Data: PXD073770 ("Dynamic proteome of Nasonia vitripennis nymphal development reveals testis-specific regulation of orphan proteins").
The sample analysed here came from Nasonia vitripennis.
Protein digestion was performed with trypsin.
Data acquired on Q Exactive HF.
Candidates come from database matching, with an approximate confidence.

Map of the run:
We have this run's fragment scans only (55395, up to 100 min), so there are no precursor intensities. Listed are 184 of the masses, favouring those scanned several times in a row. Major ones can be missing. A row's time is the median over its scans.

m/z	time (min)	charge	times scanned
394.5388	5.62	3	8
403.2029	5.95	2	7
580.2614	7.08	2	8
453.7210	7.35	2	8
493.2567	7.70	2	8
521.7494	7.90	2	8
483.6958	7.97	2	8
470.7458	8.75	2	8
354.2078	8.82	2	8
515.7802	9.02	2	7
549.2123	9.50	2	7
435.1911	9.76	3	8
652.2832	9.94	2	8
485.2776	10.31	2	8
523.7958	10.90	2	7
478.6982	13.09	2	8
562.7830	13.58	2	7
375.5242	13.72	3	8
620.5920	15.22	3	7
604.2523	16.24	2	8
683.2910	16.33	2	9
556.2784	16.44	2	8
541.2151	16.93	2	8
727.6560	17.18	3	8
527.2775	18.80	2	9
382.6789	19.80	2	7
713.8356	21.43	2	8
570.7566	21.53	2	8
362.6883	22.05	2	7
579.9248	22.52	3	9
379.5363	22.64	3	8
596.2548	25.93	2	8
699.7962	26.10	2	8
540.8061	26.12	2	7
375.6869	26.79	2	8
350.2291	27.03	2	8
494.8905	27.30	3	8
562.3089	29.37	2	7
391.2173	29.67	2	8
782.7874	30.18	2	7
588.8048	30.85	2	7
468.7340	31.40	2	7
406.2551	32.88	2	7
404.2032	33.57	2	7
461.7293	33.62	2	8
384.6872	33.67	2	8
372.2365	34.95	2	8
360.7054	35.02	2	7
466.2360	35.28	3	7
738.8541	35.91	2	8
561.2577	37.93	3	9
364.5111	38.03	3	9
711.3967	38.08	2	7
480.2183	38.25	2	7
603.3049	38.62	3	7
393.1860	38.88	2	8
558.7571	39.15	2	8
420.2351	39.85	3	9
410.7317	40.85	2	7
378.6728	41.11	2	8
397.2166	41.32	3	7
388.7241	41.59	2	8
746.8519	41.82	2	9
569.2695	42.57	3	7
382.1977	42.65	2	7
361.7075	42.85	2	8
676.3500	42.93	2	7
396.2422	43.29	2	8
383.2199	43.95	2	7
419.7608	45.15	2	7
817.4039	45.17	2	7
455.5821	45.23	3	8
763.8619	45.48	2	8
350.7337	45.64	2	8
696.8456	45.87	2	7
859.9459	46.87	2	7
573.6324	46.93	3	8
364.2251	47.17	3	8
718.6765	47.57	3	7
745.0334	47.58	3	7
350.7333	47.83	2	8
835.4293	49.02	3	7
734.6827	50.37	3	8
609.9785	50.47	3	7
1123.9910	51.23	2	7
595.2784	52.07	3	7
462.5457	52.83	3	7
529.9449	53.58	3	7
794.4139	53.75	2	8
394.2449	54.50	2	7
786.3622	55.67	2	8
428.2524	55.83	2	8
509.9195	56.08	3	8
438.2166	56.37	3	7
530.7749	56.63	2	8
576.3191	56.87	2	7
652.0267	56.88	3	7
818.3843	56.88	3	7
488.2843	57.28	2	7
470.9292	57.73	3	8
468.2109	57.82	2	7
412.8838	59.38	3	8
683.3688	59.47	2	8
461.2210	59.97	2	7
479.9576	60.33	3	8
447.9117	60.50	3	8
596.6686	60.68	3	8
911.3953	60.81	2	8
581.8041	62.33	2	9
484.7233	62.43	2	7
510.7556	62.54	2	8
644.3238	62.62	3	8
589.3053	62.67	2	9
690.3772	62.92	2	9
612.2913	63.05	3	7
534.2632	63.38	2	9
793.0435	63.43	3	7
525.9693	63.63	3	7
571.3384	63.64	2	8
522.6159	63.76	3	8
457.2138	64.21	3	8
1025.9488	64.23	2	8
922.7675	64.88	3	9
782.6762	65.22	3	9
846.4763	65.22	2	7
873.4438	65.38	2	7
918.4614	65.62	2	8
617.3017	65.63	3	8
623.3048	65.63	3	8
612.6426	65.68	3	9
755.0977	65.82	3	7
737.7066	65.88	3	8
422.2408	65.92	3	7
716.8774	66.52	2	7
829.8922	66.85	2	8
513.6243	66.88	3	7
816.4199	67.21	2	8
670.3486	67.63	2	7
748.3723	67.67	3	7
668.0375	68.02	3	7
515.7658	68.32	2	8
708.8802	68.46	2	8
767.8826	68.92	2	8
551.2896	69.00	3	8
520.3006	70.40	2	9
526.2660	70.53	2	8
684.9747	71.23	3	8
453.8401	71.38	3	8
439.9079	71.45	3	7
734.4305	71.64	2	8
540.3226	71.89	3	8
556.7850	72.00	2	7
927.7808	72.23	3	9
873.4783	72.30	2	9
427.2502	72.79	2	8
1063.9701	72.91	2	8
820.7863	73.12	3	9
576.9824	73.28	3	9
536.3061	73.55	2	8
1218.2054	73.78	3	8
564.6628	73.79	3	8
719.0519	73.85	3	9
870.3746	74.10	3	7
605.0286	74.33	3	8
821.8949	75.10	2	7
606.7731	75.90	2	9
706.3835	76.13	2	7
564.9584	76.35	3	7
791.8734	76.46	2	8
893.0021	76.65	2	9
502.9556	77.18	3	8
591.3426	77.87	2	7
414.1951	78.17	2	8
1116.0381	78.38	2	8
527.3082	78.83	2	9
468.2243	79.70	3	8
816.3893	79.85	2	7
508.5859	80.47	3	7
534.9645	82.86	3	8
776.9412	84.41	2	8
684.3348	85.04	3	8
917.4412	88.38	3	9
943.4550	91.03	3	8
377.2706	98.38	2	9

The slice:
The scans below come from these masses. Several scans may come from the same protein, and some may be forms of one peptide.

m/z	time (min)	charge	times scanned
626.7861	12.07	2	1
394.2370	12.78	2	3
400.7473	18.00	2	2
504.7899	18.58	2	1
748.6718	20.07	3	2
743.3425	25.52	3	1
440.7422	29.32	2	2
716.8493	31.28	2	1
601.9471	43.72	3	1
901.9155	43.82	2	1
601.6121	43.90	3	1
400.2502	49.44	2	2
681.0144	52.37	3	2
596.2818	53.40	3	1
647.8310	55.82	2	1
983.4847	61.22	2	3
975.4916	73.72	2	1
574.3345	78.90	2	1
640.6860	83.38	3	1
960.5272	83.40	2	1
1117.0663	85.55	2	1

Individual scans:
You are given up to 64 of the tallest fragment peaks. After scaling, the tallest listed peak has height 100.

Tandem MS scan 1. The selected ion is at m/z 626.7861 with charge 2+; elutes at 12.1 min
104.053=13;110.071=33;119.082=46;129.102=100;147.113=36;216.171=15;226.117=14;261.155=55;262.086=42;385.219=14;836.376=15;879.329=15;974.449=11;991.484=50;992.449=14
Plausible peptides:
  TC(+57.02)MNKDEINK (prob. 0.90)
Interpreted peaks: imm(M) = 104.05, y1-H2O = 129.10, y1 = 147.11, y2 = 261.16, b2 = 262.09, b7 = 879.33, y8 = 991.48

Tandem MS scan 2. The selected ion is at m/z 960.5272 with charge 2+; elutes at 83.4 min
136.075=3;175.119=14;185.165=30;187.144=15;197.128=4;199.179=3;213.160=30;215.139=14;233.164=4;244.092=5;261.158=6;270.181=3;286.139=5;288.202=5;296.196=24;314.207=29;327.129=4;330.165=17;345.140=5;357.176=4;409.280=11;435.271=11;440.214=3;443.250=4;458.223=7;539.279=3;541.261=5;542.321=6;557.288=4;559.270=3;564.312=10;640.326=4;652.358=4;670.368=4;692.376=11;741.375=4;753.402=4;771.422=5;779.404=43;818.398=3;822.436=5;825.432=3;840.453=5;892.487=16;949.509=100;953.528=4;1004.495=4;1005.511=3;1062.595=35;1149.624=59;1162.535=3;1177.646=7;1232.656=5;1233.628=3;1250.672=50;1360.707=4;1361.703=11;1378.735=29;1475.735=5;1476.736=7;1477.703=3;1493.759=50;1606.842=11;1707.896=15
Plausible peptides:
  VITLDQTSLGLSQEFLR (prob. 0.99)
Interpreted peaks: y1 = 175.12, a2 = 185.17, IT-CO internal = 187.14, IT-H2O internal = 197.13, b2 = 213.16, IT internal = 215.14, FL-CO internal = 233.16, DQ internal = 244.09, FL internal = 261.16, y2 = 288.20, b3-H2O = 296.20, b3 = 314.21, DQT-H2O internal = 327.13, TLD internal = 330.17, DQT internal = 345.14, LDQ internal = 357.18, b4-H2O = 409.28, y3 = 435.27, ITLD internal = 443.25, TLDQ internal = 458.22, b5 = 542.32, y4 = 564.31, y5 = 692.38, b7 = 771.42, y6 = 779.40, b8-H2O = 840.45, y7 = 892.49, y8 = 949.51, b9-H2O = 953.53, y9 = 1062.60, y10 = 1149.62, y11-H2O = 1232.66, y11 = 1250.67, y12-H2O = 1360.71, y12-NH3 = 1361.70, y12 = 1378.74, y13-H2O = 1475.74, y13-NH3 = 1476.74, y13 = 1493.76, y14 = 1606.84, y15 = 1707.90

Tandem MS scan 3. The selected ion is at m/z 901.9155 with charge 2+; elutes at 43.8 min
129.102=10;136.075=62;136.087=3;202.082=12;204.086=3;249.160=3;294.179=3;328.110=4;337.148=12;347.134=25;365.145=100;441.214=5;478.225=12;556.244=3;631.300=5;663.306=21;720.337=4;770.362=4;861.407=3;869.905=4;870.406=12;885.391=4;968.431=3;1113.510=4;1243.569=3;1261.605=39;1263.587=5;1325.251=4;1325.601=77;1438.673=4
Plausible peptides:
  NSYIPDDKSQVDM(+15.99)FK (prob. 0.99)
Interpreted peaks: y1-H2O = 129.10, imm(Y) = 136.08, b2 = 202.08, y2 = 294.18, PDD internal = 328.11, a3 = 337.15, b3-H2O = 347.13, b3 = 365.15, y3 = 441.21, b4 = 478.23, y4 = 556.24, y11-CH4SO²⁺ = 631.30, y11²⁺ = 663.31, y7 = 870.41, y9 = 1113.51, y11-CH4SO = 1261.61, y11 = 1325.60, y12 = 1438.67

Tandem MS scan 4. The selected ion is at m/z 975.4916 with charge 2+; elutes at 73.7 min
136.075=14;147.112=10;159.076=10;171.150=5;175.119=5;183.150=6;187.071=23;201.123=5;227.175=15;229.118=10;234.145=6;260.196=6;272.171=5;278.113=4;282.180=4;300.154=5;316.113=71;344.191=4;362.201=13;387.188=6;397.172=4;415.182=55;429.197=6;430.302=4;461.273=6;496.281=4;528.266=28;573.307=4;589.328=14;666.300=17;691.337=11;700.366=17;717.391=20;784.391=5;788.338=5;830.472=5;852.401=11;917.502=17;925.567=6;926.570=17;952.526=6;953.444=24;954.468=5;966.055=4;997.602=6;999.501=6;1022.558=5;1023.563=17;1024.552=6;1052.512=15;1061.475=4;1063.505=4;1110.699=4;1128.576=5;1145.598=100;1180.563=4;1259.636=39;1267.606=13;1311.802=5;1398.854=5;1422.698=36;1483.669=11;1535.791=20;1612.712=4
Plausible peptides:
  DAEVLYNPMSIQQVQSK (prob. 0.90)
Interpreted peaks: imm(Y) = 136.08, y1 = 147.11, a2 = 159.08, b2 = 187.07, SI internal = 201.12, EV internal = 229.12, y2 = 234.15, YN internal = 278.11, AEV internal = 300.15, b3 = 316.11, y3-H2O = 344.19, y3 = 362.20, a4 = 387.19, b4-H2O = 397.17, b4 = 415.18, y4 = 461.27, b5 = 528.27, y10²⁺ = 573.31, y5 = 589.33, b6 = 691.34, y6-NH3 = 700.37, y6 = 717.39, b7-NH3 = 788.34, y7 = 830.47, y8 = 917.50, y10-NH3 = 1128.58, y10 = 1145.60, y11 = 1259.64, y12 = 1422.70, y13 = 1535.79

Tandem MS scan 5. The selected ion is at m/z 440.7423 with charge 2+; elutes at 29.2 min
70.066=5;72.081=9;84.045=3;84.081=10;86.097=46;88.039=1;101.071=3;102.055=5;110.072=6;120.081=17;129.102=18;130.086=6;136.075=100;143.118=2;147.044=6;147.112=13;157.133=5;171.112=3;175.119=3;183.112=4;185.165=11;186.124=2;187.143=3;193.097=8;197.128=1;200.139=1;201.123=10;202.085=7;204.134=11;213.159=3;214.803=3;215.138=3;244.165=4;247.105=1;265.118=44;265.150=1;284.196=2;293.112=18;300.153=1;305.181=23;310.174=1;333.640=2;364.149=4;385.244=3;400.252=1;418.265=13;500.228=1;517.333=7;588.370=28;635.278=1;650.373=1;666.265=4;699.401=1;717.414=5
Plausible peptides:
  YEAVLTGK (prob. 0.99)
Interpreted peaks: imm(V) = 72.08, imm(E-H2O) = 84.05, imm(K-NH3) = 84.08, imm(L/I) = 86.10, imm(E) = 102.06, y1-H2O = 129.10, y1-NH3 = 130.09, imm(Y) = 136.08, AV-CO internal = 143.12, y1 = 147.11, AV internal = 171.11, VL-CO internal = 185.17, y2-H2O = 186.12, LT-CO internal = 187.14, LT-H2O internal = 197.13, y4-NH3²⁺ = 201.12, y2 = 204.13, VL internal = 213.16, LT internal = 215.14, a2 = 265.12, AVL internal = 284.20, b2 = 293.11, EAV internal = 300.15, y3 = 305.18, b3 = 364.15, AVLT internal = 385.24, y4-H2O = 400.25, y4 = 418.27, y5 = 517.33, y6 = 588.37, y7-H2O = 699.40, y7 = 717.41

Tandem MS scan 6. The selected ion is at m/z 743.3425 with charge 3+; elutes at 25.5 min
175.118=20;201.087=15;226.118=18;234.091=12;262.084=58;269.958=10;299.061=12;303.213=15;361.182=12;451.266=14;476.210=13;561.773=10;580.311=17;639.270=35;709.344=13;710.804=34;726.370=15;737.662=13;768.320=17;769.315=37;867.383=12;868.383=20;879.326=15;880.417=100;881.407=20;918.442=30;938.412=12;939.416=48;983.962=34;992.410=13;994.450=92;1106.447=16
Plausible peptides:
  TC(+57.02)MNKDEINKNGNEEYIR (prob. 0.99)
Interpreted peaks: y1 = 175.12, a2 = 234.09, b2 = 262.08, y3 = 451.27, y9²⁺ = 561.77, y4 = 580.31, y5 = 709.34, precursor-NH3³⁺ = 737.66, b7 = 879.33, y7 = 880.42, y15²⁺ = 918.44, y16²⁺ = 983.96, b8 = 992.41, y8 = 994.45, b9 = 1106.45

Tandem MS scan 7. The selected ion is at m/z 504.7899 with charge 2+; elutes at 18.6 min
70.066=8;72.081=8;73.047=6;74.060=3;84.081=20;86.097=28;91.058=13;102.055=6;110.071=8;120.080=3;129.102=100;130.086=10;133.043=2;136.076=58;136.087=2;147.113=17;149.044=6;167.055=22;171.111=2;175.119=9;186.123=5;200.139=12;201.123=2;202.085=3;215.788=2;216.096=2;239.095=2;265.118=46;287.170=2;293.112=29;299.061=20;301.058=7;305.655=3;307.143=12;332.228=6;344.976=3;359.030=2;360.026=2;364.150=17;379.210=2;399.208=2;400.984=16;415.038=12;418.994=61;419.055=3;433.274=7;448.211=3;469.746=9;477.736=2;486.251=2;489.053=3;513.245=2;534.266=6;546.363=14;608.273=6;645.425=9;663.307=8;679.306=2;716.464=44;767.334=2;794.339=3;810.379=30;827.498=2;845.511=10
Against scan 5, the neutral mass is about 128.10 Da heavier. The peaks in common include that scan's b2, b3 and y1. Moved by the same mass: scan 5's y2 to 332.23 (y3 here), y3 to 433.27 (y4 here), y4 to 546.36 (y5 here), y5 to 645.43 (y6 here), y6 to 716.46 (y7 here).
Plausible peptides:
  YEAVLTGKK (prob. 0.99)
Interpreted peaks: imm(V) = 72.08, imm(T) = 74.06, imm(K-NH3) = 84.08, imm(L/I) = 86.10, imm(E) = 102.06, y1-H2O = 129.10, y1-NH3 = 130.09, imm(Y) = 136.08, y1 = 147.11, a2 = 265.12, TGK internal = 287.17, b2 = 293.11, y3 = 332.23, b3 = 364.15, y4 = 433.27, y5 = 546.36, y6 = 645.43, y7 = 716.46, y8-H2O = 827.50, y8 = 845.51

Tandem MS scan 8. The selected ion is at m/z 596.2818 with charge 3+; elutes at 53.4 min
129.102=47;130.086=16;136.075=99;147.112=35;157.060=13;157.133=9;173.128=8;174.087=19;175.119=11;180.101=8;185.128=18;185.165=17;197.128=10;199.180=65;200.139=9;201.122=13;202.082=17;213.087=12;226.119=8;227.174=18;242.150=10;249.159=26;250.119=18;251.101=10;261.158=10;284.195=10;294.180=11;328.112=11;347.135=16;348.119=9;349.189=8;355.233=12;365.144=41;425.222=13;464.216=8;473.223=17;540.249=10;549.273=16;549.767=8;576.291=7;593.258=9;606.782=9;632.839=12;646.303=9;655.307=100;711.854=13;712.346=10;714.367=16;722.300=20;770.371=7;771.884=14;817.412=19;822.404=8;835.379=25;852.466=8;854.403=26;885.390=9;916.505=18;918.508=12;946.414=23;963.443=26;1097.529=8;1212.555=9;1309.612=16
Relative to scan 3, the neutral mass is about 15.99 Da lighter. Recurring here: scan 3's b2, b3 and y2. Shifted by that mass: that scan's y3 to 425.22, y4 to 540.25, y7 to 854.40, y9 to 1097.53, y11 to 1309.61.
Plausible peptides:
  NSYIPDDKSQVDMFK (prob. 0.99)
Interpreted peaks: y1-H2O = 129.10, y1-NH3 = 130.09, imm(Y) = 136.08, y1 = 147.11, a2 = 174.09, b2 = 202.08, PD internal = 213.09, SY internal = 251.10, y2 = 294.18, PDD internal = 328.11, b3-H2O = 347.14, b3-NH3 = 348.12, b3 = 365.14, y3 = 425.22, y4 = 540.25, y9²⁺ = 549.27, y10²⁺ = 606.78, y11-H2O²⁺ = 646.30, y11²⁺ = 655.31, y12²⁺ = 711.85, y7 = 854.40, y9 = 1097.53, y10 = 1212.56, y11 = 1309.61

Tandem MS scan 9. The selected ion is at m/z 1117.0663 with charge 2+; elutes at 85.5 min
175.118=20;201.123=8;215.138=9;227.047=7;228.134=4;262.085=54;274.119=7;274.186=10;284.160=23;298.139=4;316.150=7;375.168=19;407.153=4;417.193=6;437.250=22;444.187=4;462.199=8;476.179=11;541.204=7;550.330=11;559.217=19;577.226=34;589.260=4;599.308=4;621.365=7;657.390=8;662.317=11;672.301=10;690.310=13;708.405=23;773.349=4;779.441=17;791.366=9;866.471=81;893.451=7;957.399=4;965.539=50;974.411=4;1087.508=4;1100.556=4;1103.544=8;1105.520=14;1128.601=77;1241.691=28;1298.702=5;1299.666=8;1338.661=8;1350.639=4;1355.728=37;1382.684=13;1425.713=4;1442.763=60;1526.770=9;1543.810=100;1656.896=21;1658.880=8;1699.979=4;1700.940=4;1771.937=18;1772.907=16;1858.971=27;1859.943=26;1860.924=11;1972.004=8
Plausible peptides:
  TC(+57.02)LSDITSNLYVSASALYVR (prob. 0.99)
Interpreted peaks: y1 = 175.12, LS internal = 201.12, IT internal = 215.14, NL internal = 228.13, b2 = 262.09, C(+57.02)L internal = 274.12, y2 = 274.19, LSD-H2O internal = 298.14, LSD internal = 316.15, b3 = 375.17, y3 = 437.25, b4-H2O = 444.19, b4 = 462.20, C(+57.02)LSD internal = 476.18, y4 = 550.33, b5-H2O = 559.22, b5 = 577.23, y5 = 621.37, a6 = 662.32, b6-H2O = 672.30, b6 = 690.31, y6 = 708.41, b7-H2O = 773.35, y7 = 779.44, b7 = 791.37, y8 = 866.47, y9 = 965.54, b9-H2O = 974.41, b10-H2O = 1087.51, b10 = 1105.52, y10 = 1128.60, y11 = 1241.69, b12-NH3 = 1350.64, y12 = 1355.73, y13 = 1442.76, y14-NH3 = 1526.77, y14 = 1543.81, y15 = 1656.90, y16 = 1771.94, y17 = 1858.97

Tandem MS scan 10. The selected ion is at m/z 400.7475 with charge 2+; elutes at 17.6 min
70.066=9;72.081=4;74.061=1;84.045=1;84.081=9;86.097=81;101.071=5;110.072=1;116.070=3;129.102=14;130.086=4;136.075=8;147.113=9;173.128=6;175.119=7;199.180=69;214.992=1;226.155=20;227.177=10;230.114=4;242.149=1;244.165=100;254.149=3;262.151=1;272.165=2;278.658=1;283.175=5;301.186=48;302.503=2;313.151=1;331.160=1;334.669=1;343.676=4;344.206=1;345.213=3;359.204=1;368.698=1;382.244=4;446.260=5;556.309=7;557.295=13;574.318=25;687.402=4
Plausible peptides:
  LIQTTPK (prob. 0.99)
Interpreted peaks: imm(P) = 70.07, imm(T) = 74.06, imm(Q-NH3) = 84.05, imm(K-NH3) = 84.08, imm(L/I) = 86.10, imm(Q) = 101.07, y1-H2O = 129.10, y1-NH3 = 130.09, y1 = 147.11, a2 = 199.18, y2-H2O = 226.16, b2 = 227.18, QT internal = 230.11, IQ internal = 242.15, y2 = 244.17, y5-H2O²⁺ = 278.66, QTT-H2O internal = 313.15, QTT internal = 331.16, y6²⁺ = 344.21, y3 = 345.21, y4 = 446.26, y5-H2O = 556.31, y5-NH3 = 557.30, y5 = 574.32, y6 = 687.40

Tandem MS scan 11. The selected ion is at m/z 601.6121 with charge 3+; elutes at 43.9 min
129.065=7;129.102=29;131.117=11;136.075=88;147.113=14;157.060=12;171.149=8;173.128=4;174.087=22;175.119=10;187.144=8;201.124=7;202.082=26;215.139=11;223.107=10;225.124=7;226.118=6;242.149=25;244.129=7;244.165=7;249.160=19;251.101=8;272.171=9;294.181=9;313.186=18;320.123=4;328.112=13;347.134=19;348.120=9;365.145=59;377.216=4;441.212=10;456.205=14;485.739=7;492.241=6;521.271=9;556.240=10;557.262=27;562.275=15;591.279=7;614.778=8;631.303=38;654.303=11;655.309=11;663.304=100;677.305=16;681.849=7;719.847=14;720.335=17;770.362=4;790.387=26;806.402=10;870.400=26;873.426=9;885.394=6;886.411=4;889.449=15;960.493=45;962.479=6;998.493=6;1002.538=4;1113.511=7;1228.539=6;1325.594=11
The same neutral mass as scan 3, in a different charge state and at about the same time. The peaks in common include scan 3's b3, y2, y3, y4, y7, y9, y11 and y11²⁺.
Plausible peptides:
  NSYIPDDKSQVDM(+15.99)FK (prob. 0.99)
Interpreted peaks: y1-H2O = 129.10, imm(Y) = 136.08, y1 = 147.11, a2 = 174.09, b2 = 202.08, SY-CO internal = 223.11, DK internal = 244.13, SY internal = 251.10, y2 = 294.18, PDD internal = 328.11, b3-H2O = 347.13, b3-NH3 = 348.12, b3 = 365.15, y3-CH4SO = 377.22, y3 = 441.21, PDDK internal = 456.21, y4-CH4SO = 492.24, y4 = 556.24, y9²⁺ = 557.26, y10²⁺ = 614.78, y11-CH4SO²⁺ = 631.30, y11-H2O²⁺ = 654.30, y5 = 655.31, y11²⁺ = 663.30, y12²⁺ = 719.85, y7-CH4SO = 806.40, y7 = 870.40, y8 = 998.49, y9 = 1113.51, y10 = 1228.54, y11 = 1325.59

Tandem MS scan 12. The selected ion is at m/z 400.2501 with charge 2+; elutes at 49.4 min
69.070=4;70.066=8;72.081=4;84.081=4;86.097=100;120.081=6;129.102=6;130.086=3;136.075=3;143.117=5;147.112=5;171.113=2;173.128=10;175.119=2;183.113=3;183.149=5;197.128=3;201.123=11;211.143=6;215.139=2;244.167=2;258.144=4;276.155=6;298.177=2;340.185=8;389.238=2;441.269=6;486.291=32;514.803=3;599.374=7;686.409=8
Plausible peptides:
  ISLPLEK (prob. 0.99)
Interpreted peaks: imm(P) = 70.07, imm(K-NH3) = 84.08, imm(L/I) = 86.10, y1-H2O = 129.10, y1-NH3 = 130.09, y1 = 147.11, a2 = 173.13, b2-H2O = 183.11, LP-CO internal = 183.15, b2 = 201.12, LP internal = 211.14, y2-H2O = 258.14, y2 = 276.16, SLP internal = 298.18, PLE internal = 340.19, y3 = 389.24, y4 = 486.29, y5 = 599.37, y6 = 686.41

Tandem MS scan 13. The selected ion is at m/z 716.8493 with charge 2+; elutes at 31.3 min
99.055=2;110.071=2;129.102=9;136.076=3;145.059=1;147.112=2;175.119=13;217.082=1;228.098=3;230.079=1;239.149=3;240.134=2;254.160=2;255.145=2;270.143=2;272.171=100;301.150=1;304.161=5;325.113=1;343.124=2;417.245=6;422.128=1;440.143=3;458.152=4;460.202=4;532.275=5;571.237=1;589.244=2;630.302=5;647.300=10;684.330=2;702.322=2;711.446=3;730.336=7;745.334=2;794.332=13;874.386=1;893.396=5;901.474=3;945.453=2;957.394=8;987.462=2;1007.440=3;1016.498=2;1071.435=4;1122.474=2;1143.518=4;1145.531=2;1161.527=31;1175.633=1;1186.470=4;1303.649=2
Plausible peptides:
  SSIEDGIKDTDPR (prob. 0.99)
Interpreted peaks: y1 = 175.12, DT internal = 217.08, y2-H2O = 254.16, y2-NH3 = 255.15, b3-H2O = 270.14, y2 = 272.17, KDTD internal = 460.20, b6-H2O = 571.24, b6 = 589.24, b7 = 702.32, y8 = 901.47, b9 = 945.45, y9 = 1016.50, b11-H2O = 1143.52, y10 = 1145.53, b11 = 1161.53
Another precursor seems to contribute: GSTDNYM(+15.99)DDIER (2+, m/z 716.29): b2 = 145.06, y2 = 304.16, y3 = 417.25, y4 = 532.28, y5 = 647.30, y6 = 794.33, y7 = 957.39, y8 = 1071.44, y9 = 1186.47

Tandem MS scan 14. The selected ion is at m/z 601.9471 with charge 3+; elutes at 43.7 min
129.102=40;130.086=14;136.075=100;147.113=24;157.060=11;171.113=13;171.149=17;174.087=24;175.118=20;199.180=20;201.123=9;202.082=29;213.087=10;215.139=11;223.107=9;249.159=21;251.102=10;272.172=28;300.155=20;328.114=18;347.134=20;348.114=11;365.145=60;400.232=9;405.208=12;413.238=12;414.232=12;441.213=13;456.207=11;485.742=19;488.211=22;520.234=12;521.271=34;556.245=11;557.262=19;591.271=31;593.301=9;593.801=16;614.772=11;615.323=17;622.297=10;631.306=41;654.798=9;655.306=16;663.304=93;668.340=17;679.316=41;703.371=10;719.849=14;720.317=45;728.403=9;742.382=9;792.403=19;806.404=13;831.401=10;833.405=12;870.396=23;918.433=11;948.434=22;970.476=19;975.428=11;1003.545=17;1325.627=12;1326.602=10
Plausible peptides:
  NSYIPDDKSQVDM(+15.99)FK as its M+1 isotope (prob. 0.99)
Interpreted peaks: y1-H2O = 129.10, y1-NH3 = 130.09, imm(Y) = 136.08, y1 = 147.11, a2 = 174.09, b2 = 202.08, PDD internal = 328.11, b3-H2O = 347.13, b3-NH3 = 348.11, b3 = 365.15, y3 = 441.21, PDDK internal = 456.21, y4 = 556.25, y9²⁺ = 557.26, y10²⁺ = 614.77, y11-CH4SO²⁺ = 631.31, y11-NH3²⁺ = 654.80, y5 = 655.31, y11²⁺ = 663.30, y12²⁺ = 719.85, y7-CH4SO = 806.40, y7 = 870.40, y11 = 1325.63

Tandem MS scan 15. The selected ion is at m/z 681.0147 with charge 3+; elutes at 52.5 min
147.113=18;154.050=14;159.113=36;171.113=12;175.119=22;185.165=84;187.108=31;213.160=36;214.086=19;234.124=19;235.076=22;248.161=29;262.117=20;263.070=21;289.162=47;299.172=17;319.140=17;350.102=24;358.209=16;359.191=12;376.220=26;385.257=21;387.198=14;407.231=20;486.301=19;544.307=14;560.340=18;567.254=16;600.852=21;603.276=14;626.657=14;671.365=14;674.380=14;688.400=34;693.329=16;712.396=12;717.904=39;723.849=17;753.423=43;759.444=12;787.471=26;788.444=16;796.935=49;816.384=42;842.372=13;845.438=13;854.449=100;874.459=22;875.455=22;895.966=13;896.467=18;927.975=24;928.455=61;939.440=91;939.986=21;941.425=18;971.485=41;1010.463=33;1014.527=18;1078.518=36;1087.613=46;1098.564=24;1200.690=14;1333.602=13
Plausible peptides:
  VSM(+15.99)DSASFLGDKVQAIQTK (prob. 0.99)
Interpreted peaks: y1 = 147.11, a2 = 159.11, LG internal = 171.11, b2 = 187.11, SM(+15.99) internal = 235.08, y2 = 248.16, M(+15.99)D internal = 263.07, VQA internal = 299.17, SM(+15.99)D internal = 350.10, y3-H2O = 358.21, y3-NH3 = 359.19, y3 = 376.22, y10²⁺ = 544.31, y5 = 560.34, y11²⁺ = 600.85, y6-NH3 = 671.37, y12²⁺ = 674.38, y6 = 688.40, y13²⁺ = 717.90, y14²⁺ = 753.42, y7 = 787.47, y15²⁺ = 796.94, y16-H2O²⁺ = 845.44, y16²⁺ = 854.45, y17-CH4SO²⁺ = 895.97, y17-CH4SO²⁺ M+1 = 896.47, y17²⁺ = 927.98, y18²⁺ = 971.49, y10 = 1087.61, y11 = 1200.69

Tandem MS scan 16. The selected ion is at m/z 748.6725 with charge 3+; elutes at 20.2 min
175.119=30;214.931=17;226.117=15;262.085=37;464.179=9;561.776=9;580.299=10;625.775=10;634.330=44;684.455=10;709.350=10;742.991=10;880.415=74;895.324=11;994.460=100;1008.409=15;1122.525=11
Against scan 6, this peptide measures about 15.99 Da heavier. The peaks in common include scan 6's b2, y1, y4, y5, y7, y8 and y9²⁺. Moved by the same mass: that scan's b7 to 895.32, b8 to 1008.41.
Plausible peptides:
  TC(+57.02)M(+15.99)NKDEINKNGNEEYIR (prob. 0.99)
Interpreted peaks: y1 = 175.12, b2 = 262.09, y9²⁺ = 561.78, y4 = 580.30, b10²⁺ = 625.78, y5 = 709.35, precursor-NH3³⁺ = 742.99, y7 = 880.42, b7 = 895.32, y8 = 994.46, b8 = 1008.41

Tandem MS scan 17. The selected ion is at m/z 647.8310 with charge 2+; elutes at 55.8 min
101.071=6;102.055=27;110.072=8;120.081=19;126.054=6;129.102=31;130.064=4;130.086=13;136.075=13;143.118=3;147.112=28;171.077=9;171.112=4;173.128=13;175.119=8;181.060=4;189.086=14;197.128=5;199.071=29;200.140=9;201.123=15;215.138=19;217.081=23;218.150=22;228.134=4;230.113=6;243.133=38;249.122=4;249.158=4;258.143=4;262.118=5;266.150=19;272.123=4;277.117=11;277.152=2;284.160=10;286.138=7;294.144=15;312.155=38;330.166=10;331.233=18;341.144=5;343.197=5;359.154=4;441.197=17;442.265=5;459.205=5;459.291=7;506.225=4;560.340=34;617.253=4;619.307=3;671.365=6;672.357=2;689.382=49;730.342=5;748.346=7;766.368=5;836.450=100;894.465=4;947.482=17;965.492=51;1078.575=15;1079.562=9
Plausible peptides:
  ESLEFETQLAK (prob. 0.99)
Interpreted peaks: imm(Q) = 101.07, a1 = 102.06, imm(F) = 120.08, y1-H2O = 129.10, y1-NH3 = 130.09, y1 = 147.11, a2 = 189.09, b2-H2O = 199.07, y2-H2O = 200.14, y2-NH3 = 201.12, LE-CO internal = 215.14, b2 = 217.08, y2 = 218.15, TQ internal = 230.11, LE internal = 243.13, EF-CO internal = 249.12, EF internal = 277.12, b3-H2O = 312.16, b3 = 330.17, y3 = 331.23, ETQ-H2O internal = 341.14, TQL internal = 343.20, ETQ internal = 359.15, b4-H2O = 441.20, y4-NH3 = 442.27, b4 = 459.21, y4 = 459.29, FETQ internal = 506.23, y5 = 560.34, y6-H2O = 671.37, y6-NH3 = 672.36, y6 = 689.38, y7 = 836.45, y8-H2O = 947.48, y8 = 965.49, y9 = 1078.58

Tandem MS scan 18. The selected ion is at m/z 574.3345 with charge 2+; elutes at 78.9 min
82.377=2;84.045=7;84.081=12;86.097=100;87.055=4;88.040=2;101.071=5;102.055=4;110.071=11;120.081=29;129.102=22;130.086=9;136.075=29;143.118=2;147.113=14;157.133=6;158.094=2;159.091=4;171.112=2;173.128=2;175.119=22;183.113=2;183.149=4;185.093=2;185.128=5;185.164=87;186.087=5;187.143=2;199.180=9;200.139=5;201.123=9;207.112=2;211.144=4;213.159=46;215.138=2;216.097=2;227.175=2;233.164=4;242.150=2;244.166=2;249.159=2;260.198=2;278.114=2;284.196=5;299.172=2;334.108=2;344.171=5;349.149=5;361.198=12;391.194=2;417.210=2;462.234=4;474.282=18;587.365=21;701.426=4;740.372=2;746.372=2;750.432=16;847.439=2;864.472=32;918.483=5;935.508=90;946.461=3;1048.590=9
Plausible peptides:
  VLANYLLWR (prob. 0.99)
Interpreted peaks: imm(L/I) = 86.10, imm(N) = 87.06, imm(Y) = 136.08, LA-CO internal = 157.13, y1-NH3 = 158.09, imm(W) = 159.09, y1 = 175.12, LA internal = 185.13, a2 = 185.16, AN internal = 186.09, LL-CO internal = 199.18, b2 = 213.16, LL internal = 227.18, NY internal = 278.11, b3 = 284.20, LAN internal = 299.17, y2-NH3 = 344.17, ANY internal = 349.15, y2 = 361.20, NYL internal = 391.19, LANY internal = 462.23, y3 = 474.28, y4 = 587.37, y5 = 750.43, y6-NH3 = 847.44, y6 = 864.47, y7-NH3 = 918.48, y7 = 935.51, y8 = 1048.59

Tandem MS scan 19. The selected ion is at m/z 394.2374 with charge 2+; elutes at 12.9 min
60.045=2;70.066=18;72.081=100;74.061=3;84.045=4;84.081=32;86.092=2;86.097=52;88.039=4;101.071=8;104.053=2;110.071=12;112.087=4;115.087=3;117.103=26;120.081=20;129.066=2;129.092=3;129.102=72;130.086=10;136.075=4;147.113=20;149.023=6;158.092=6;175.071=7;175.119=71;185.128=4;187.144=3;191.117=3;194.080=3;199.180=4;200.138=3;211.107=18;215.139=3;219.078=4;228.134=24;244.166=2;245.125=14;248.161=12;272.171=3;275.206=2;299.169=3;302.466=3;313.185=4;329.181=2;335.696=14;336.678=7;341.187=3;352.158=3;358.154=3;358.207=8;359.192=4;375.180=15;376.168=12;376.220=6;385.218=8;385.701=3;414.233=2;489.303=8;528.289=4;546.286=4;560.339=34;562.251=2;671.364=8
Against scan 15, the neutral mass is about 1253.56 Da lighter. Shared peaks include scan 15's y1, y2, y3 and y5.
Plausible peptides:
  VQAIQTK (prob. 0.99)
Interpreted peaks: imm(V) = 72.08, imm(T) = 74.06, imm(Q-NH3) = 84.05, imm(K-NH3) = 84.08, imm(L/I) = 86.10, imm(Q) = 101.07, y1-H2O = 129.10, y1-NH3 = 130.09, y1 = 147.11, AI internal = 185.13, a2 = 200.14, b2-NH3 = 211.11, b2 = 228.13, y2 = 248.16, b3 = 299.17, QAI internal = 313.19, y6-H2O²⁺ = 335.70, y3-H2O = 358.21, y3-NH3 = 359.19, y3 = 376.22, AIQT internal = 414.23, y4 = 489.30, y5 = 560.34

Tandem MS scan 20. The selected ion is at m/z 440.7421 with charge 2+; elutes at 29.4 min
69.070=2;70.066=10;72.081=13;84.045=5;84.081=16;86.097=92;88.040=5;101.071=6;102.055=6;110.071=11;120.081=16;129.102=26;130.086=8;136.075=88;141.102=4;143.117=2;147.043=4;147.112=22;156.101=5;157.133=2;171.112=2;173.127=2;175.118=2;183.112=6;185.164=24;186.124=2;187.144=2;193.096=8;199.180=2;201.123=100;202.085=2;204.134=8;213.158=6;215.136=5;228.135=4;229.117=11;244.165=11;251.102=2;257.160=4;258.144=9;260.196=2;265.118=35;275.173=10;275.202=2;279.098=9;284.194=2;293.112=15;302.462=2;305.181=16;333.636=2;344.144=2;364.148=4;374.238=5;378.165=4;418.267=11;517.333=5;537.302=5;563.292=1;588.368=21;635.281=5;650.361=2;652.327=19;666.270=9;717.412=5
Same precursor as scan 5 and at about the same time. The peaks in common include that scan's b3, y1, y2, y3, y4, y5, y6 and y7.
Plausible peptides:
  YEAVLTGK (prob. 0.99)
Interpreted peaks: imm(V) = 72.08, imm(E-H2O) = 84.05, imm(K-NH3) = 84.08, imm(L/I) = 86.10, imm(E) = 102.06, y1-H2O = 129.10, y1-NH3 = 130.09, imm(Y) = 136.08, AV-CO internal = 143.12, y1 = 147.11, AV internal = 171.11, VL-CO internal = 185.16, y2-H2O = 186.12, LT-CO internal = 187.14, y4-NH3²⁺ = 201.12, y2 = 204.13, VL internal = 213.16, LT internal = 215.14, a2 = 265.12, AVL internal = 284.19, b2 = 293.11, y3 = 305.18, b3 = 364.15, y4 = 418.27, y5 = 517.33, y6 = 588.37, y7 = 717.41
Another precursor seems to contribute: DIDYVQK (2+, m/z 440.72): b2 = 229.12, y2 = 275.17, b3 = 344.14, y3 = 374.24, y4 = 537.30, y5 = 652.33

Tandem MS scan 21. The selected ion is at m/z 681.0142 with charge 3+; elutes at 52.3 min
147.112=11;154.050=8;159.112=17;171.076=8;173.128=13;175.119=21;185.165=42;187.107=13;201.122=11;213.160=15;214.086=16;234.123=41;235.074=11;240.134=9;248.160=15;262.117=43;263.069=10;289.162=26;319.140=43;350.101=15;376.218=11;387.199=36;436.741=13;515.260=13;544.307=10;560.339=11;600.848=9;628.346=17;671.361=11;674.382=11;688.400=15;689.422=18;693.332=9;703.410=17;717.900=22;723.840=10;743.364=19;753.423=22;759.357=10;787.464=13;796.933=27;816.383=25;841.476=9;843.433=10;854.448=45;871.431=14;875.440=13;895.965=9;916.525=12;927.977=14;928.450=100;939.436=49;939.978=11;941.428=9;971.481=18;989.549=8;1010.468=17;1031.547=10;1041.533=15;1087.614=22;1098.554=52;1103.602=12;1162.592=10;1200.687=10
The same precursor as scan 15 and at about the same time. Recurring here: that scan's y11, y11²⁺, y12²⁺, y13²⁺, y14²⁺, y15²⁺, y16²⁺ and y18²⁺.
Plausible peptides:
  VSM(+15.99)DSASFLGDKVQAIQTK (prob. 0.99)
Interpreted peaks: y1 = 147.11, a2 = 159.11, b2 = 187.11, y2 = 248.16, SM(+15.99)D internal = 350.10, y3 = 376.22, y10²⁺ = 544.31, y5 = 560.34, y11²⁺ = 600.85, y12²⁺ = 674.38, y6 = 688.40, y13²⁺ = 717.90, y14²⁺ = 753.42, y7 = 787.46, y15²⁺ = 796.93, y16²⁺ = 854.45, y18²⁺ = 971.48, y10 = 1087.61, y11 = 1200.69
Another precursor seems to contribute: NFGIGQDIQPDR (2+, m/z 680.34): y1 = 175.12, b2 = 262.12, b3 = 319.14, y3 = 387.20, y6 = 743.36, y8 = 928.45, y9 = 1041.53, y10 = 1098.55

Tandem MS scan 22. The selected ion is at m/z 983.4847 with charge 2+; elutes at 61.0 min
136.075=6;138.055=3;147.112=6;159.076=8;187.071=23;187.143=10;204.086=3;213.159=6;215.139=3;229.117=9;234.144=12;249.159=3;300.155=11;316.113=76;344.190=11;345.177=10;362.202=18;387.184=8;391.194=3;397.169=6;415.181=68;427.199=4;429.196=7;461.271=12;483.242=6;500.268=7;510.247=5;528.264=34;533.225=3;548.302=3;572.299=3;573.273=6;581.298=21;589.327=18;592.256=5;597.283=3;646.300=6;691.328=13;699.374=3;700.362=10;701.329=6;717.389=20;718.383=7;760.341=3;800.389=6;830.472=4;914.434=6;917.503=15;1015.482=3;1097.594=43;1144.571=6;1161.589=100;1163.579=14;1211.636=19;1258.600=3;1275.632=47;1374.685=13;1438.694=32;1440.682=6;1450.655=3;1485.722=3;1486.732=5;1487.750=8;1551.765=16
Relative to scan 4, the neutral mass is about 15.99 Da heavier. The peaks in common include that scan's y1, y2, y3, y4, y5, y6, y7 and y8. Moved by the same mass, divided by the ion's charge: scan 4's y10 to 1161.59, y10²⁺ to 581.30, y11 to 1275.63, y12 to 1438.69, y13 to 1551.77.
Plausible peptides:
  DAEVLYNPM(+15.99)SIQQVQSK (prob. 0.99)
Interpreted peaks: imm(Y) = 136.08, y1 = 147.11, a2 = 159.08, b2 = 187.07, VL internal = 213.16, EV internal = 229.12, y2 = 234.14, AEV internal = 300.16, b3 = 316.11, y3-H2O = 344.19, y3-NH3 = 345.18, y3 = 362.20, a4 = 387.18, LYN internal = 391.19, b4-H2O = 397.17, b4 = 415.18, y4 = 461.27, a5 = 500.27, b5 = 528.26, y5-NH3 = 572.30, y10²⁺ = 581.30, y5 = 589.33, b6 = 691.33, y6-H2O = 699.37, y6-NH3 = 700.36, PM(+15.99)SIQQ internal = 701.33, y6 = 717.39, y7 = 830.47, y8 = 917.50, y10-CH4SO = 1097.59, y10-NH3 = 1144.57, y10 = 1161.59, y11-CH4SO = 1211.64, y11-NH3 = 1258.60, y11 = 1275.63, y12 = 1438.69, y13 = 1551.77

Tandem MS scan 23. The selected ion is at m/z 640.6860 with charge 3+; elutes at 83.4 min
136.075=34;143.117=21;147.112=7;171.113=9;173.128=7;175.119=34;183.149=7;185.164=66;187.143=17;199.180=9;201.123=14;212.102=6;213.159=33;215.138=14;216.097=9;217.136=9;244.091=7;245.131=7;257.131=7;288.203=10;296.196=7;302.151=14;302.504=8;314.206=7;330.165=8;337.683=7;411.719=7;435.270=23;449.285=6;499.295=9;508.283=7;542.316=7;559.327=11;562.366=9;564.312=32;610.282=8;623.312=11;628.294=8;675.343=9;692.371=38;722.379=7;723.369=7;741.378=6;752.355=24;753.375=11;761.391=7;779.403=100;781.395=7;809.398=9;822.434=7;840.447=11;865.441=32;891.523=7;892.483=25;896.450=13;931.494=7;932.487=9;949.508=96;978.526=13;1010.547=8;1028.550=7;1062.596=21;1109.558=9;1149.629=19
The same neutral mass as scan 2, in a different charge state and at about the same time. The peaks in common include that scan's y3, y4, y5, y6, y7, y8, y9 and y10.
Plausible peptides:
  VITLDQTSLGLSQEFLR (prob. 0.99)
Interpreted peaks: LG-CO internal = 143.12, LG internal = 171.11, SL-CO internal = 173.13, y1 = 175.12, a2 = 185.16, IT-CO internal = 187.14, SL internal = 201.12, b2 = 213.16, IT internal = 215.14, SQ internal = 216.10, DQ internal = 244.09, y2 = 288.20, b3-H2O = 296.20, b3 = 314.21, TLD internal = 330.17, y5-H2O²⁺ = 337.68, y3 = 435.27, b5 = 542.32, y4 = 564.31, y5-NH3 = 675.34, y5 = 692.37, y6-H2O = 761.39, y6 = 779.40, b8-H2O = 840.45, y7 = 892.48, y8-H2O = 931.49, y8-NH3 = 932.49, y8 = 949.51, b10-H2O = 1010.55, y9 = 1062.60, y10 = 1149.63

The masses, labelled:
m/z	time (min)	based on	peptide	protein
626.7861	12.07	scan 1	TC(+57.02)MNKDEINK	Uncharacterized protein (A0A7M7H0Y5)
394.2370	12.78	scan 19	VQAIQTK	Uncharacterized protein (A0A7M7H0Y5)
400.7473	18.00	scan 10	LIQTTPK	Uncharacterized protein (A0A7M7H0Y5)
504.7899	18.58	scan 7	YEAVLTGKK	Uncharacterized protein (A0A7M7H0Y5)
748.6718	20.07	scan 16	TC(+57.02)M(+15.99)NKDEINKNGNEEYIR	Uncharacterized protein (A0A7M7H0Y5)
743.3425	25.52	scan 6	TC(+57.02)MNKDEINKNGNEEYIR	Uncharacterized protein (A0A7M7H0Y5)
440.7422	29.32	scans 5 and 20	YEAVLTGK	Uncharacterized protein (A0A7M7H0Y5)
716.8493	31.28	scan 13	SSIEDGIKDTDPR	Uncharacterized protein (A0A7M7H0Y5)
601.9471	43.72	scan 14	NSYIPDDKSQVDM(+15.99)FK as its M+1 isotope	Uncharacterized protein (A0A7M7H0Y5)
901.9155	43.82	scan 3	NSYIPDDKSQVDM(+15.99)FK	Uncharacterized protein (A0A7M7H0Y5)
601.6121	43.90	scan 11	NSYIPDDKSQVDM(+15.99)FK	Uncharacterized protein (A0A7M7H0Y5)
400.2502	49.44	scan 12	ISLPLEK	Uncharacterized protein (A0A7M7H0Y5)
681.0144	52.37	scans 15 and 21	VSM(+15.99)DSASFLGDKVQAIQTK	Uncharacterized protein (A0A7M7H0Y5)
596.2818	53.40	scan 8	NSYIPDDKSQVDMFK	Uncharacterized protein (A0A7M7H0Y5)
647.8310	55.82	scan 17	ESLEFETQLAK	Uncharacterized protein (A0A7M7H0Y5)
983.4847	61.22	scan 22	DAEVLYNPM(+15.99)SIQQVQSK	Uncharacterized protein (A0A7M7H0Y5)
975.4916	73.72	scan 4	DAEVLYNPMSIQQVQSK	Uncharacterized protein (A0A7M7H0Y5)
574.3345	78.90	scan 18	VLANYLLWR	Uncharacterized protein (A0A7M7H0Y5)
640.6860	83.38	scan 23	VITLDQTSLGLSQEFLR	Uncharacterized protein (A0A7M7H0Y5)
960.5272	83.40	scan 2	VITLDQTSLGLSQEFLR	Uncharacterized protein (A0A7M7H0Y5)
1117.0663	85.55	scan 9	TC(+57.02)LSDITSNLYVSASALYVR	Uncharacterized protein (A0A7M7H0Y5)

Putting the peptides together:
- Scans 1, 2, 3, 4, 5, 6, 7, 8, 9, 10, 11, 12, 13, 14, 15, 16, 17, 18, 19, 20, 21, 22 and 23: 15 peptides of Uncharacterized protein (100114362, A0A7M7H0Y5). These scans cover residues 82-96, 108-120, 131-148, 204-220, 255-272, 275-291, 331-337, 339-375 and 383-402 of its 723 residues.